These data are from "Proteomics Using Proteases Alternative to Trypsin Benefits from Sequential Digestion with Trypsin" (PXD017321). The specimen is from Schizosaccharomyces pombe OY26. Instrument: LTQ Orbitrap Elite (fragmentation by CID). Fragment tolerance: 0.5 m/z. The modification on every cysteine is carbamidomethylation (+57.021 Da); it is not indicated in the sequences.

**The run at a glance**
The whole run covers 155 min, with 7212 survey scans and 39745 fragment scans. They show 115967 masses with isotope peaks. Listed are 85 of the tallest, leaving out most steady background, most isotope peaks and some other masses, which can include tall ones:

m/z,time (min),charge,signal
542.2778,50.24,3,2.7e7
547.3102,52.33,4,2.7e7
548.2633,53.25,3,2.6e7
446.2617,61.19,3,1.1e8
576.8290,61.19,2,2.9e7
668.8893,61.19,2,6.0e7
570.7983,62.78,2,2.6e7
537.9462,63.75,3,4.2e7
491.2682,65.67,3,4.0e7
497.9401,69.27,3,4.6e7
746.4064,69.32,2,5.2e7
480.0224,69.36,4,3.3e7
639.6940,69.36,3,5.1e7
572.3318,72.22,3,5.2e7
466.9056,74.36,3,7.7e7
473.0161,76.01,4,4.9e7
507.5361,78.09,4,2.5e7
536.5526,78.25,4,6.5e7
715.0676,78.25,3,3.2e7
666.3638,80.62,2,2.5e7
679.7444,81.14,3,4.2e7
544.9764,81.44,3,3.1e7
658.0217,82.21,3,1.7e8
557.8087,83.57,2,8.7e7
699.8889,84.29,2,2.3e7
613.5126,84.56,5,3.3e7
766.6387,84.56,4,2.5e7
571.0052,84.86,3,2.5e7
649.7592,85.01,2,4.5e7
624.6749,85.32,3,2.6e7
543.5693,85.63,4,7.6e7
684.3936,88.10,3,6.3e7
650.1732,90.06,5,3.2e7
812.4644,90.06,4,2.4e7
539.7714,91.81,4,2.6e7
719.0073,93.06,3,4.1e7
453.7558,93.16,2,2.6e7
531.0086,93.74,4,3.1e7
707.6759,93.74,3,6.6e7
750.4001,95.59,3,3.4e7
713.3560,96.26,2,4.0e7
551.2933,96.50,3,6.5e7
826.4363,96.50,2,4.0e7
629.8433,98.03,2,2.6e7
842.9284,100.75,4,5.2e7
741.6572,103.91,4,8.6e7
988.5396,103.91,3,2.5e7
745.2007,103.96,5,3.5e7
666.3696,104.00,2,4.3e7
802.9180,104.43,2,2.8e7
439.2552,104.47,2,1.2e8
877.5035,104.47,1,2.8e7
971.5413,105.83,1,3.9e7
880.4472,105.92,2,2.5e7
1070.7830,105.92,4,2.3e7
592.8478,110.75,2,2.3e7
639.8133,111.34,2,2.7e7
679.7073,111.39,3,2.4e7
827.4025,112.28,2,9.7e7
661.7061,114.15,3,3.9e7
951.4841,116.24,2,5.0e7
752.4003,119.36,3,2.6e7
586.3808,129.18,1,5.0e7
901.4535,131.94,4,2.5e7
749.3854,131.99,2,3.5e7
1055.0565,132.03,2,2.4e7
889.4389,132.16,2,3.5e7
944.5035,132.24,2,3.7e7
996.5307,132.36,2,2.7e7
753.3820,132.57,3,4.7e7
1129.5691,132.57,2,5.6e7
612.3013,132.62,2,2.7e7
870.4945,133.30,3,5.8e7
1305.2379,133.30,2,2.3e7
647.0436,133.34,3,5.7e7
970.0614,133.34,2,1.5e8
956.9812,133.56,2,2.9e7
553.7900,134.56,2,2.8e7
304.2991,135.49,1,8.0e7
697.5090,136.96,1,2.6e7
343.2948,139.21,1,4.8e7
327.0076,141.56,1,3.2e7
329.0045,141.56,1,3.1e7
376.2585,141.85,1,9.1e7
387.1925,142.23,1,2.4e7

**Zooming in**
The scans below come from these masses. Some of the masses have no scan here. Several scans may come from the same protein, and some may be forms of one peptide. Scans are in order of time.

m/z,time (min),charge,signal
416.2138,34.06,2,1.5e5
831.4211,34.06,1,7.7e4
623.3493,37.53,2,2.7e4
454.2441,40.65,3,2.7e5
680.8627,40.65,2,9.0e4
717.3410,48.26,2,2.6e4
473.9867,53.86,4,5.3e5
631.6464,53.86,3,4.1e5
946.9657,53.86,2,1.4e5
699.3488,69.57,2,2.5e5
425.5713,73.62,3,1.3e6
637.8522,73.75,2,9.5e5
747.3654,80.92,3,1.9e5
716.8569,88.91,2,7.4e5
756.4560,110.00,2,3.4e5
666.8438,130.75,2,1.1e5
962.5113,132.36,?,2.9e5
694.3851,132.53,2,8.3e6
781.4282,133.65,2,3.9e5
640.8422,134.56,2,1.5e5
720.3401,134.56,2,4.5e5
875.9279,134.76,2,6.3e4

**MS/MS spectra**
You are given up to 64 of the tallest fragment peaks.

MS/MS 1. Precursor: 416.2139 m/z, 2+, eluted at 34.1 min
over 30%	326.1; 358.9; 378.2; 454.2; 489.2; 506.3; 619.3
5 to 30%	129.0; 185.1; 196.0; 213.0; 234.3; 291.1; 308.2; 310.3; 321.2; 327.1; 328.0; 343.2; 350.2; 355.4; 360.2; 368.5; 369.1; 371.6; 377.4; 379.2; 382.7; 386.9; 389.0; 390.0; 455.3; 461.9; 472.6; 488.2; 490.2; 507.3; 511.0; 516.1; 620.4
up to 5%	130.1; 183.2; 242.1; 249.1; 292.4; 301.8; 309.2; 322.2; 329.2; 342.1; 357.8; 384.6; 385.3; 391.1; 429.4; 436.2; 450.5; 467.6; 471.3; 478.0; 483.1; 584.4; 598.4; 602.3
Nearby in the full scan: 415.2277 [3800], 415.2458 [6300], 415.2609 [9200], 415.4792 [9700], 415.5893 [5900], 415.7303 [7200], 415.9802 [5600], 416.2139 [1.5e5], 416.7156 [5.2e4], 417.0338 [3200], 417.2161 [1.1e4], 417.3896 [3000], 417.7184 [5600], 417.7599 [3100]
Interpretation: DPLQGSSK (prob. 99%)
From: L-2-aminoadipate reductase (lys1, P40976)
Annotation: 185.1 = a2, 213.0 = b2, 234.3 = y2, 308.2 = b3-H2O, 310.3 = y6^2, 321.2 = y3, 326.1 = b3, 358.9 = y7^2, 378.2 = y4, 379.2 = y4 iso1, 436.2 = b4-H2O, 454.2 = b4, 455.3 = b4 iso1, 488.2 = y5-H2O, 489.2 = y5-NH3, 490.2 = y5-NH3 iso1, 506.3 = y5, 507.3 = y5 iso1, 598.4 = b6, 602.3 = y6-NH3, 619.3 = y6, 620.4 = y6 iso1

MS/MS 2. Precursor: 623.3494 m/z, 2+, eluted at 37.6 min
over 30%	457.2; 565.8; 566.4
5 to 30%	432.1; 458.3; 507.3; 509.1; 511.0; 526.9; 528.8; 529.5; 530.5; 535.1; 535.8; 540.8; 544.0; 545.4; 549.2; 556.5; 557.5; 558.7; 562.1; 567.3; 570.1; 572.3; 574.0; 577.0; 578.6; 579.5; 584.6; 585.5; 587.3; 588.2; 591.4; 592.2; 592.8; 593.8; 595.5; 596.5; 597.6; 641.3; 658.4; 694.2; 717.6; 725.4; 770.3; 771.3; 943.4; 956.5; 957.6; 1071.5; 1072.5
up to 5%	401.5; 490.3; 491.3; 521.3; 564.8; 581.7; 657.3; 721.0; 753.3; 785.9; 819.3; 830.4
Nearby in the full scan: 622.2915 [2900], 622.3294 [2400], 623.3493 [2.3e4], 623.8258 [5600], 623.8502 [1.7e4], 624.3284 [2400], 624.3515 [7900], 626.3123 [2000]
Interpretation: DTNTREILKR (prob. 99%)
From: L-2-aminoadipate reductase (lys1, P40976)
Annotation: 432.1 = b4, 529.5 = y4, 530.5 = y4 iso1, 565.8 = y9^2, 641.3 = y5-NH3, 658.4 = y5, 830.4 = b7, 943.4 = b8, 1071.5 = b9, 1072.5 = b9 iso1

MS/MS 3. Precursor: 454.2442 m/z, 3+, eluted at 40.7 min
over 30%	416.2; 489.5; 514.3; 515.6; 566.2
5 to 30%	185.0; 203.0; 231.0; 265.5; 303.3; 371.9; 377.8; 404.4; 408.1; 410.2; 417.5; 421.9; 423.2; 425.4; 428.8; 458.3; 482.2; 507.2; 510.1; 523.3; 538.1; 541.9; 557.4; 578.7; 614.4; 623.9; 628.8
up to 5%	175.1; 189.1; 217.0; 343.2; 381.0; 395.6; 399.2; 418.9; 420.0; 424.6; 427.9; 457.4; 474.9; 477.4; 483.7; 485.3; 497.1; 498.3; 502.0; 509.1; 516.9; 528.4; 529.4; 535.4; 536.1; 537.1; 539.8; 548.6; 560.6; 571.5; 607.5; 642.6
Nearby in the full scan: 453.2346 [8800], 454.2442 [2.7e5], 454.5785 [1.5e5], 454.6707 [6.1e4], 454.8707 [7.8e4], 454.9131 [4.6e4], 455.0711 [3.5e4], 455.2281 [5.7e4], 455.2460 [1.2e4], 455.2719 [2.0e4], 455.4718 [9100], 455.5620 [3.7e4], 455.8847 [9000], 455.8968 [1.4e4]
Interpretation: DDTNTREILKR (prob. 99%)
From: L-2-aminoadipate reductase (lys1, P40976)
Annotation: 175.1 = y1, 231.0 = b2, 303.3 = y2, 377.8 = y9^3, 416.2 = y3, 515.6 = y8^2, 529.4 = y4, 566.2 = y9^2

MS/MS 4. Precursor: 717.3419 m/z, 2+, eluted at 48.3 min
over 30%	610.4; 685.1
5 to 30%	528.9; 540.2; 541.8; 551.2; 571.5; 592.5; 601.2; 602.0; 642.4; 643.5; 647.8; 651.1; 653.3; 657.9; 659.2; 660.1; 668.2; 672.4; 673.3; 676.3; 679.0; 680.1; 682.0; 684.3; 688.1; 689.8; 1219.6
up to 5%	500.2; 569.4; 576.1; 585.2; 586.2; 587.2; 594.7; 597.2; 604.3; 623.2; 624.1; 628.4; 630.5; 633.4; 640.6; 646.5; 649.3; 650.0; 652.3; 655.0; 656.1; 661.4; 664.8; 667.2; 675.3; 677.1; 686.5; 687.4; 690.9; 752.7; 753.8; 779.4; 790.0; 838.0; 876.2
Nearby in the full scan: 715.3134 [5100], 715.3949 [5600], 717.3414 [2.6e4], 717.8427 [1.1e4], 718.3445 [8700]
Interpretation: DVPKSQVGGETDTT (prob. 90%)
From: Uncharacterized serine-rich protein C18E5.07 (SPBC18E5.07, O94497)
Annotation: 601.2 = y12-H2O^2, 610.4 = y12^2, 623.2 = y6, 651.1 = y13-H2O^2, 657.9 = b13^2, 660.1 = y13^2, 680.1 = y7, 779.4 = y8, 1219.6 = y12

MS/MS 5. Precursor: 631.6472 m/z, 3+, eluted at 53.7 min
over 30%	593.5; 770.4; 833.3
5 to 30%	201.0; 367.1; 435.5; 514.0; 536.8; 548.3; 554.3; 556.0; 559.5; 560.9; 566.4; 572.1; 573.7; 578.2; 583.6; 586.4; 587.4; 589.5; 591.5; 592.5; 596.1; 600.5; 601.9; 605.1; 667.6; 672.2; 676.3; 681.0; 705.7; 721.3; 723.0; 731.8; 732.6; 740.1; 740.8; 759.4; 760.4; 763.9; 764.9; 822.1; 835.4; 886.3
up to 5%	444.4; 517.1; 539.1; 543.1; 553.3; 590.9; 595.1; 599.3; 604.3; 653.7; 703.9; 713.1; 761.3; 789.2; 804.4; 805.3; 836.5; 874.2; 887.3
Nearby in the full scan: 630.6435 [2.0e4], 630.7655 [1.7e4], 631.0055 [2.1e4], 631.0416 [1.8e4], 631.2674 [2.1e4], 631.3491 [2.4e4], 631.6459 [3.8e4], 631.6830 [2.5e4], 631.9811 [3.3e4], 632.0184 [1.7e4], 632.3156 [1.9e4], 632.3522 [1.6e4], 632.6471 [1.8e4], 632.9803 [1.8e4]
Interpretation: DIGKEETREPEIEYGK (prob. 99%)
From: L-2-aminoadipate reductase (lys1, P40976)
Annotation: 367.1 = y3, 556.0 = y14^3, 560.9 = y9^2, 593.5 = y15^3, 672.2 = b6, 676.3 = y11^2, 731.8 = y12-NH3^2 or y12-H2O^2, 740.8 = y12^2, 763.9 = b13^2, 804.4 = y13^2, 833.3 = y14^2, 835.4 = y7

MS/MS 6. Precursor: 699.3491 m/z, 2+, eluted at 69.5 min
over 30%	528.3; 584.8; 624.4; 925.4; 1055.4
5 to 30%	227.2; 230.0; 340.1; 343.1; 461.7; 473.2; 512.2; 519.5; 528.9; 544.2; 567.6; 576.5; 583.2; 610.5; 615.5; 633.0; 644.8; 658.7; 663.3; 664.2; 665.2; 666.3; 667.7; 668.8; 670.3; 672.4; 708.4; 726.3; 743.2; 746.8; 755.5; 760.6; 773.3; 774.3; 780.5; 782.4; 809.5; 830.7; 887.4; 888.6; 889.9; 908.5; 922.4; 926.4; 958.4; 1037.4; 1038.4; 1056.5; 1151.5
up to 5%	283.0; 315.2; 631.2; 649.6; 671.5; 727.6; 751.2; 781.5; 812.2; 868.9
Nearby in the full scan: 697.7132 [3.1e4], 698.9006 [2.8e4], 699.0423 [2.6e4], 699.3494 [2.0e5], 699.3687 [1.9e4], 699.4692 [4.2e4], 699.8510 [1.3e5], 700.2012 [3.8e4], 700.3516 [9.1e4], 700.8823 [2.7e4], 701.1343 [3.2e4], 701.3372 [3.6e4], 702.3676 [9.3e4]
Interpretation: DNLPANTKAPELD (prob. 99%)
From: L-2-aminoadipate reductase (lys1, P40976)
Annotation: 230.0 = b2, 315.2 = a3, 343.1 = b3, 473.2 = y4, 528.3 = y10^2, 544.2 = y5, 584.8 = y11^2, 633.0 = b12^2 or y12-H2O^2, 672.4 = y6, 726.3 = b7, 773.3 = y7, 774.3 = y7 iso1, 887.4 = y8, 925.4 = b9, 926.4 = b9 iso1, 958.4 = y9, 1037.4 = y10-H2O, 1038.4 = y10-NH3, 1055.4 = y10, 1056.5 = y10 iso1

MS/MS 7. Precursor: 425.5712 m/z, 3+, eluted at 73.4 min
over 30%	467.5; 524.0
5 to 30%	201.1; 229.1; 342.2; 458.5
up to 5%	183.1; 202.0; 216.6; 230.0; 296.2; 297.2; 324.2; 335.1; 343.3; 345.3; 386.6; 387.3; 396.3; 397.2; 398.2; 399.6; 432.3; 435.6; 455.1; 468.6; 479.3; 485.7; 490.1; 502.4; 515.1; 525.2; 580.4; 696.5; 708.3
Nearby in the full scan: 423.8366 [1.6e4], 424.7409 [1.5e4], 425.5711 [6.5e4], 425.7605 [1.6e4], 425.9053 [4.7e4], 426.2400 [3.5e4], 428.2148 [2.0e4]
Interpretation: DLIPKEFPTSK (prob. 99%)
From: L-2-aminoadipate reductase (lys1, P40976)
Annotation: 201.1 = a2, 229.1 = b2, 342.2 = b3, 432.3 = y4, 458.5 = y8-H2O^2, 467.5 = y8^2, 524.0 = y9^2

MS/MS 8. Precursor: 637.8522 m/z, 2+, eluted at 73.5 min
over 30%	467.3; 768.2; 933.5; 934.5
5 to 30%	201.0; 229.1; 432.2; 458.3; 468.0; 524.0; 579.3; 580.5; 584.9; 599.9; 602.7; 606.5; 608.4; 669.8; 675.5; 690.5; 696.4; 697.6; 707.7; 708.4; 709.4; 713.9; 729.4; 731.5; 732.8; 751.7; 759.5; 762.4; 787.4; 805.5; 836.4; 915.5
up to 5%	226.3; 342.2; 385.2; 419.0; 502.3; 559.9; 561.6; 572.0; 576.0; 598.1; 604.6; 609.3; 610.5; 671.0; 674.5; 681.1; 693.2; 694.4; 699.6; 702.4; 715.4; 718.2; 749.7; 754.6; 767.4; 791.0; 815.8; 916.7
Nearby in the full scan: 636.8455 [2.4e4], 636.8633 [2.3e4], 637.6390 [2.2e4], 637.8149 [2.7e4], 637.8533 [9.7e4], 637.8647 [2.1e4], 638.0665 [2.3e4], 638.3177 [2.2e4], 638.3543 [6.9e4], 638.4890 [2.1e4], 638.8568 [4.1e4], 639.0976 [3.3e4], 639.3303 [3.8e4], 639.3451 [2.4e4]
Same neutral mass as scan 7, in a different charge state and at about the same time. Shared peaks include scan 7's b2, b3, y4, y8^2 and y9^2.
Interpretation: DLIPKEFPTSK (prob. 99%)
From: L-2-aminoadipate reductase (lys1, P40976)
Annotation: 201.0 = a2, 229.1 = b2, 342.2 = b3, 432.2 = y4, 467.3 = y8^2, 524.0 = y9^2, 579.3 = y5, 580.5 = y10^2, 696.4 = b6, 708.4 = y6, 709.4 = y6 iso1, 836.4 = y7, 915.5 = y8-H2O, 933.5 = y8, 934.5 = y8 iso1

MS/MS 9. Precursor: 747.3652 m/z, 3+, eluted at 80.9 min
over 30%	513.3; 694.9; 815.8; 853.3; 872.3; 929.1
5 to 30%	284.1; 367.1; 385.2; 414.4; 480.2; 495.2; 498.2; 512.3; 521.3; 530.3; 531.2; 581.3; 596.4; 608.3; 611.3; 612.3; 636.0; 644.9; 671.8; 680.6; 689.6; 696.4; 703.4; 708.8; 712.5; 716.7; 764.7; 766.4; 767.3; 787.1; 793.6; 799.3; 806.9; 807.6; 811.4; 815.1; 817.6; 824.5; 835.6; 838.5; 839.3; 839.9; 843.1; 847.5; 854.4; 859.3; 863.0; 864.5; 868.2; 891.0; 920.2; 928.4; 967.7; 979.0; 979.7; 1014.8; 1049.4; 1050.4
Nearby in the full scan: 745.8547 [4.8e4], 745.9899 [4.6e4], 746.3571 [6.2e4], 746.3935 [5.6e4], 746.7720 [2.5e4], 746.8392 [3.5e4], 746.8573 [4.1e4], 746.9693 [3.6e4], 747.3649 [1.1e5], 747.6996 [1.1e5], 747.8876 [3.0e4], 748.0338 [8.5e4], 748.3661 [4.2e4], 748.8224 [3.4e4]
Interpretation: DPATILPMTHNPVSASSQSMR (prob. 99%)
From: GDP-mannose transporter (vrg4, Q9UTK8)
Annotation: 284.1 = b3, 367.1 = b4-H2O, 385.2 = b4, 480.2 = b5-H2O, 498.2 = b5, 521.3 = y4, 530.3 = b10-H2O^2, 596.4 = b11^2, 608.3 = y5, 611.3 = b6, 612.3 = b6 iso1, 644.9 = b12^2, 766.4 = y7, 767.3 = y7 iso1, 811.4 = a8, 815.8 = y15^2, 839.3 = b8, 853.3 = y8, 854.4 = y8 iso1, 863.0 = y16-H2O^2, 872.3 = y16^2, 928.4 = y17^2, 979.0 = y18^2, 1014.8 = y19^2, 1049.4 = y10, 1050.4 = y10 iso1

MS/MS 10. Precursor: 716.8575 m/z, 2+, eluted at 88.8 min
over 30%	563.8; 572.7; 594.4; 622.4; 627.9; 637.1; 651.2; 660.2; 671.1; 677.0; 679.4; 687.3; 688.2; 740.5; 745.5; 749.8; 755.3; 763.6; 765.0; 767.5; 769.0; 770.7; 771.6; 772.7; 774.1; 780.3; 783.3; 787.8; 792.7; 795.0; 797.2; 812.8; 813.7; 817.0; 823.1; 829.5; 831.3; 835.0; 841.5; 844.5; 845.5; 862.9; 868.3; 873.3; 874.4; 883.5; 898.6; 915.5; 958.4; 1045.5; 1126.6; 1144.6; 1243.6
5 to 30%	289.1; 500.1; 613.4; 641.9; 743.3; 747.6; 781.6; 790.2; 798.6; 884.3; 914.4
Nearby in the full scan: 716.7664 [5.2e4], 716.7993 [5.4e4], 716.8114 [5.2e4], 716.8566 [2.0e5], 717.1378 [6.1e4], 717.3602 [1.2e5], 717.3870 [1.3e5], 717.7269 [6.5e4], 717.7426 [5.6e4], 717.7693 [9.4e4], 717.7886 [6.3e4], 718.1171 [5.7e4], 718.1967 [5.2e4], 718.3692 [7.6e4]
Interpretation: DESWAQKISVVNG (prob. 99%)
From: L-2-aminoadipate reductase (lys1, P40976)
Annotation: 289.1 = y3, 500.1 = b4-H2O, 613.4 = b11-H2O^2, 844.5 = y8, 845.5 = y8 iso1, 915.5 = y9, 958.4 = b8, 1045.5 = b9, 1126.6 = b10-H2O, 1144.6 = b10, 1243.6 = b11

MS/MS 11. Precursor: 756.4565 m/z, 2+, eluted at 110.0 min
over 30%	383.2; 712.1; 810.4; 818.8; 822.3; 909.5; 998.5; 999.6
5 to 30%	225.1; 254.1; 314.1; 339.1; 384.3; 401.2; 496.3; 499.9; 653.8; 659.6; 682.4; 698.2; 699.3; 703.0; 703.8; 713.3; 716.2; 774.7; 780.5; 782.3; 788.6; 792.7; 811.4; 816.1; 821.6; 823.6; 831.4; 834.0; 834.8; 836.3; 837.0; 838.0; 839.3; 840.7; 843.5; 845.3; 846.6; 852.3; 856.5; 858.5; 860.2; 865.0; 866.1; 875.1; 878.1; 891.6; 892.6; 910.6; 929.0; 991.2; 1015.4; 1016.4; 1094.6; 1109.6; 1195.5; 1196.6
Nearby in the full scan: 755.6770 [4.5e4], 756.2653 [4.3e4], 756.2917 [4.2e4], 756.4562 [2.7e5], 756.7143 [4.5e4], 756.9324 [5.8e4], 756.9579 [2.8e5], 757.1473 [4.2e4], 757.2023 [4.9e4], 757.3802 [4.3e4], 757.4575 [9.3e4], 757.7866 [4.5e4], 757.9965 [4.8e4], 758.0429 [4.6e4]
Interpretation: [Acetyl]-SLASLPLEKLTKVA (prob. 99%)
From: Pof6 interactor protein 1 (sip1, O42998)
Annotation: 225.1 = b2-H2O, 314.1 = b3, 383.2 = b4-H2O, 384.3 = b4-H2O iso1, 401.2 = b4 or y4-NH3, 496.3 = b5-H2O, 499.9 = y9^2, 659.6 = y6, 712.1 = b13^2, 788.6 = y7, 998.5 = y9, 999.6 = y9 iso1, 1094.6 = b10, 1195.5 = b11, 1196.6 = b11 iso1

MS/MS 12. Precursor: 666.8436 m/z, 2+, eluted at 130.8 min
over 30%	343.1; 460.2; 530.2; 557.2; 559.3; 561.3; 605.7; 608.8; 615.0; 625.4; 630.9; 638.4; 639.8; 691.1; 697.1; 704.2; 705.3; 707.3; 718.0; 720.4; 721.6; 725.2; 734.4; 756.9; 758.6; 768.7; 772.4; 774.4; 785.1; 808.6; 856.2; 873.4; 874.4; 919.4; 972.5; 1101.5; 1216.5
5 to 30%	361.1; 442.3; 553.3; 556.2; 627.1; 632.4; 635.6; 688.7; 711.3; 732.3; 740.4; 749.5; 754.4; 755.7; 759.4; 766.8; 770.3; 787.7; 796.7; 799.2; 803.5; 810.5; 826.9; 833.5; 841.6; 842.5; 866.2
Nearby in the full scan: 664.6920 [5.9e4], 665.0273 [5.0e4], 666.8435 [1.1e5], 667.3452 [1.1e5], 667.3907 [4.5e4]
Interpretation: DGLQFVNVVENV (prob. 99%)
From: Vacuolar protein sorting/targeting protein 10 (vps10, O42930)
Annotation: 361.1 = y3, 442.3 = y4-H2O, 460.2 = y4, 559.3 = y5, 561.3 = b5, 754.4 = y7-H2O, 772.4 = y7, 774.4 = b7, 873.4 = b8, 874.4 = b8 iso1, 919.4 = y8, 972.5 = b9, 1101.5 = b10

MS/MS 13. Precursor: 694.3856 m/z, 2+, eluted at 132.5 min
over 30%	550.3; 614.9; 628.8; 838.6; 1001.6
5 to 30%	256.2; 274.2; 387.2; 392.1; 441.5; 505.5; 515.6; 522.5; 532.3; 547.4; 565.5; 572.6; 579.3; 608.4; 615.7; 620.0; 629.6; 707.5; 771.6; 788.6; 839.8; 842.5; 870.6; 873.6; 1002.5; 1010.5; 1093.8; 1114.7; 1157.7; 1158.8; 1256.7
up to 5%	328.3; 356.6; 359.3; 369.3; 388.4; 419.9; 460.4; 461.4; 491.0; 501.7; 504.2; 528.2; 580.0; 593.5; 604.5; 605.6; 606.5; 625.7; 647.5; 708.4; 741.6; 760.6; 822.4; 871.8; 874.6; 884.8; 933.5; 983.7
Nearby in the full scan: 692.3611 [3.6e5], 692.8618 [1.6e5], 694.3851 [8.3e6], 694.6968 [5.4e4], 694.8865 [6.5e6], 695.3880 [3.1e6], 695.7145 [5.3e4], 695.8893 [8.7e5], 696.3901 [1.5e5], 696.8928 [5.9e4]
Interpretation: DSALYPLLHFVL (prob. 99%)
From: L-2-aminoadipate reductase (lys1, P40976)
Annotation: 256.2 = b3-H2O, 274.2 = b3, 359.3 = a4, 369.3 = b4-H2O, 387.2 = b4, 388.4 = b4 iso1, 419.9 = y7^2, 532.3 = b5-H2O, 550.3 = b5, 579.3 = b10^2, 593.5 = y10^2, 628.8 = b11^2, 741.6 = y6, 760.6 = b7, 838.6 = y7, 839.8 = y7 iso1, 873.6 = b8, 874.6 = b8 iso1, 1001.6 = y8, 1002.5 = y8 iso1, 1010.5 = b9, 1114.7 = y9, 1157.7 = b10, 1158.8 = b10 iso1, 1256.7 = b11

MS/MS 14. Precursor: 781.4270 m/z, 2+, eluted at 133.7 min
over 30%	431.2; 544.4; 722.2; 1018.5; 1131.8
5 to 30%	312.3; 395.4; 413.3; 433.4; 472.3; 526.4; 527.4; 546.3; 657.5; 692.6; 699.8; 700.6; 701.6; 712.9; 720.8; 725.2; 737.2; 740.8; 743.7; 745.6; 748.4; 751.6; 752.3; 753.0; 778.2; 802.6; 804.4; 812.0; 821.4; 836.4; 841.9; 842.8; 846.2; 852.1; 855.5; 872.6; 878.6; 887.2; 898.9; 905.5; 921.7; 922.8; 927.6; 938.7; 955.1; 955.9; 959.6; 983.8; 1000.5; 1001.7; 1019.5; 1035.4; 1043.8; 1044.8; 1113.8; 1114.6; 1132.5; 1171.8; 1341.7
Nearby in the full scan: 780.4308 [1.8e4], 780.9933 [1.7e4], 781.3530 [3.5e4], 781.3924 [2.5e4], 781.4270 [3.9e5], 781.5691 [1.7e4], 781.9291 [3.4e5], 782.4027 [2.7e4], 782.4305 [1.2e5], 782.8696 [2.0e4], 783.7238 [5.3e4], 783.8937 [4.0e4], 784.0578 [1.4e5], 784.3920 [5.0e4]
Interpretation: DLLNANYTLLPLTT (prob. 99%)
From: Uncharacterized helicase C15C4.05 (SPBC15C4.05, O60114)
Annotation: 413.3 = y4-H2O, 431.2 = y4, 526.4 = y5-H2O, 527.4 = b5, 544.4 = y5, 657.5 = y6, 804.4 = b7, 905.5 = b8, 921.7 = y8, 1000.5 = b9-H2O, 1001.7 = b9-H2O iso1, 1018.5 = b9, 1019.5 = b9 iso1, 1035.4 = y9, 1114.6 = b10-NH3, 1131.8 = b10, 1341.7 = b12

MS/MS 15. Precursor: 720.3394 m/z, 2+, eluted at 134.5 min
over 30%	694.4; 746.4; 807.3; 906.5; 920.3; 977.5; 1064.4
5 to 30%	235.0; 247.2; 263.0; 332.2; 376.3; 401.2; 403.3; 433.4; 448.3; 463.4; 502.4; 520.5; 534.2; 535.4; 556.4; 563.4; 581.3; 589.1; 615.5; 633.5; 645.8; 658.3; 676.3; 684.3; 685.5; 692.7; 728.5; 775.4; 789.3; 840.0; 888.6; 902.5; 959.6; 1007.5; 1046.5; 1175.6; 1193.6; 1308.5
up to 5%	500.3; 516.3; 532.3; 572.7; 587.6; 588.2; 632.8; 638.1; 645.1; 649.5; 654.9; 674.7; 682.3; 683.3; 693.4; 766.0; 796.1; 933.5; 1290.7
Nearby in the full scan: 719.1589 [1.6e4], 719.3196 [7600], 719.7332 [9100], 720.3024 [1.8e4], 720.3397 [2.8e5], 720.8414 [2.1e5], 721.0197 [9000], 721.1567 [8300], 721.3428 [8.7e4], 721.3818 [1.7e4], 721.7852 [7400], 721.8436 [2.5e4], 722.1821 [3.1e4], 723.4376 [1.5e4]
Interpretation: DFIGSLLCASEDL (prob. 99%)
From: Vacuolar protein sorting/targeting protein 10 (vps10, O42930)
Annotation: 235.0 = a2, 247.2 = y2, 263.0 = b2, 376.3 = y3 or b3, 433.4 = b4, 463.4 = y4, 502.4 = b5-H2O, 516.3 = y5-H2O, 520.5 = b5, 534.2 = y5, 535.4 = y5 iso1, 615.5 = b6-H2O, 633.5 = b6, 676.3 = y6-H2O, 694.4 = y6, 728.5 = b7-H2O, 746.4 = b7, 789.3 = y7-H2O, 807.3 = y7, 888.6 = b8-H2O, 902.5 = y8-H2O, 906.5 = b8, 920.3 = y8, 959.6 = b9-H2O, 977.5 = b9, 1007.5 = y9, 1046.5 = b10-H2O or y10-H2O, 1064.4 = y10, 1175.6 = b11-H2O, 1193.6 = b11, 1290.7 = b12-H2O, 1308.5 = b12

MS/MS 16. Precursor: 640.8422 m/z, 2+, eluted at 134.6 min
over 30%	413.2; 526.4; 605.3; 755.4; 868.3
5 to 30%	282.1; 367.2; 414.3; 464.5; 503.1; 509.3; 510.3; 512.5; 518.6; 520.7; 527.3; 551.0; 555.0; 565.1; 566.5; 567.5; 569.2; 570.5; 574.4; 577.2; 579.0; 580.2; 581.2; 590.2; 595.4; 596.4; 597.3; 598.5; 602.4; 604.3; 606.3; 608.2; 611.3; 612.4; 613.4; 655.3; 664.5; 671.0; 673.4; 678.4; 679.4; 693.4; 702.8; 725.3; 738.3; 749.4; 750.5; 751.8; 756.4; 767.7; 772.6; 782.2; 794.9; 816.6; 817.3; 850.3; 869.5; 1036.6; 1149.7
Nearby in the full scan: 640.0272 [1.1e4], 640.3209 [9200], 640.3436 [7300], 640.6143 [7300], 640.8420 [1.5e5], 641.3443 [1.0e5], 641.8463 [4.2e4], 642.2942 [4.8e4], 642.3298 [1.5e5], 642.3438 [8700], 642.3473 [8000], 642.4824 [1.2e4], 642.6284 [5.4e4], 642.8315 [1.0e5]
Interpretation: DYVTEFIPALL (prob. 99%)
From: Pof6 interactor protein 1 (sip1, O42998)
Annotation: 413.2 = y4, 414.3 = y4 iso1, 526.4 = y5, 527.3 = y5 iso1, 580.2 = a5, 590.2 = b5-H2O, 608.2 = b5, 673.4 = y6, 738.3 = b6-NH3, 755.4 = b6, 756.4 = b6 iso1, 850.3 = b7-H2O, 868.3 = b7, 869.5 = b7 iso1, 1149.7 = b10

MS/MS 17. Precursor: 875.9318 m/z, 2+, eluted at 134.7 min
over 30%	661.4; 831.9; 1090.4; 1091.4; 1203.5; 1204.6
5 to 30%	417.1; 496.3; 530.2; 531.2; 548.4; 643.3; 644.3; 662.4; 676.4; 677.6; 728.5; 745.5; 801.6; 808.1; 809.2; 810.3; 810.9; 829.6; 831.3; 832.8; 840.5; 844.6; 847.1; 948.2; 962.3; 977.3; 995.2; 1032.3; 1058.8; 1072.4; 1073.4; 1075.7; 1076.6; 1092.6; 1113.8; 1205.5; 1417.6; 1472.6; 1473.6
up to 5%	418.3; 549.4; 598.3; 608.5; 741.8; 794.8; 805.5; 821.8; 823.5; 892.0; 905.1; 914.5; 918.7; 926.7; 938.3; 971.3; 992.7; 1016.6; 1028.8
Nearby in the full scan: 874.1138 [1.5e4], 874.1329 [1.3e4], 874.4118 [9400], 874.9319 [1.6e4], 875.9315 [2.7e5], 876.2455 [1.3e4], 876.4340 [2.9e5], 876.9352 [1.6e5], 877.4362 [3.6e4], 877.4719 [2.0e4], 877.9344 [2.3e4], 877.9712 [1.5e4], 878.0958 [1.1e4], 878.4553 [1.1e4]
Interpretation: DAFTILPSTEYSFFI (prob. 90%)
From: Vacuolar protein sorting/targeting protein 10 (vps10, O42930)
Annotation: 417.1 = b4-H2O, 418.3 = b4-H2O iso1, 530.2 = b5-H2O, 531.2 = b5-H2O iso1, 548.4 = b5, 549.4 = b5 iso1, 643.3 = b6-H2O, 644.3 = b6-H2O iso1, 661.4 = b6, 662.4 = b6 iso1, 676.4 = y5, 805.5 = y6, 1072.4 = y9-H2O, 1073.4 = y9-H2O iso1, 1075.7 = b10, 1090.4 = y9, 1203.5 = y10, 1417.6 = y12, 1472.6 = b13

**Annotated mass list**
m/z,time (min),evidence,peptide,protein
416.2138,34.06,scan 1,DPLQGSSK,lys1
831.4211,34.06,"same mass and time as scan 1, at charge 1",DPLQGSSK,lys1
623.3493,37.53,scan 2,DTNTREILKR,lys1
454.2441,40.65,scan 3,DDTNTREILKR,lys1
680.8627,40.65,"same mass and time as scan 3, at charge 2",DDTNTREILKR,lys1
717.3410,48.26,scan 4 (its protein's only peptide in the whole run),DVPKSQVGGETDTT,SPBC18E5.07 (rests on one peptide)
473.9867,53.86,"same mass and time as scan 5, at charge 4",DIGKEETREPEIEYGK,lys1
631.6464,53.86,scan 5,DIGKEETREPEIEYGK,lys1
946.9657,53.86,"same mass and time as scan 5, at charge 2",DIGKEETREPEIEYGK,lys1
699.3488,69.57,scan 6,DNLPANTKAPELD,lys1
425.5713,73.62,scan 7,DLIPKEFPTSK,lys1
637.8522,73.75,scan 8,DLIPKEFPTSK,lys1
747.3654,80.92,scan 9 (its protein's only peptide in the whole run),DPATILPMTHNPVSASSQSMR,vrg4 (rests on one peptide)
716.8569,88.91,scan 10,DESWAQKISVVNG,lys1
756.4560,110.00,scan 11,[Acetyl]-SLASLPLEKLTKVA,sip1
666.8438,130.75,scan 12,DGLQFVNVVENV,vps10
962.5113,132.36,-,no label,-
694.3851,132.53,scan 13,DSALYPLLHFVL,lys1
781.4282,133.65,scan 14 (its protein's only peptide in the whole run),DLLNANYTLLPLTT,SPBC15C4.05 (rests on one peptide)
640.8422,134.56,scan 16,DYVTEFIPALL,sip1
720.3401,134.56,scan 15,DFIGSLLCASEDL,vps10
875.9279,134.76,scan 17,DAFTILPSTEYSFFI,vps10

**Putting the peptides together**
- Scans 1, 2, 3, 5, 6, 7, 8, 10 and 13: 8 peptides of L-2-aminoadipate reductase (lys1, P40976). These scans cover residues 965-980, 987-997, 1060-1072, 1168-1175 and 1317-1351 of its 1419 residues.
- Scans 11 and 16: 2 peptides of Pof6 interactor protein 1 (sip1, O42998). These scans cover residues 2-15 and 1832-1842 of its 1919 residues.
- Scans 12, 15 and 17: 3 peptides of Vacuolar protein sorting/targeting protein 10 (vps10, O42930). These scans cover residues 299-313, 361-372 and 646-658 of its 1466 residues.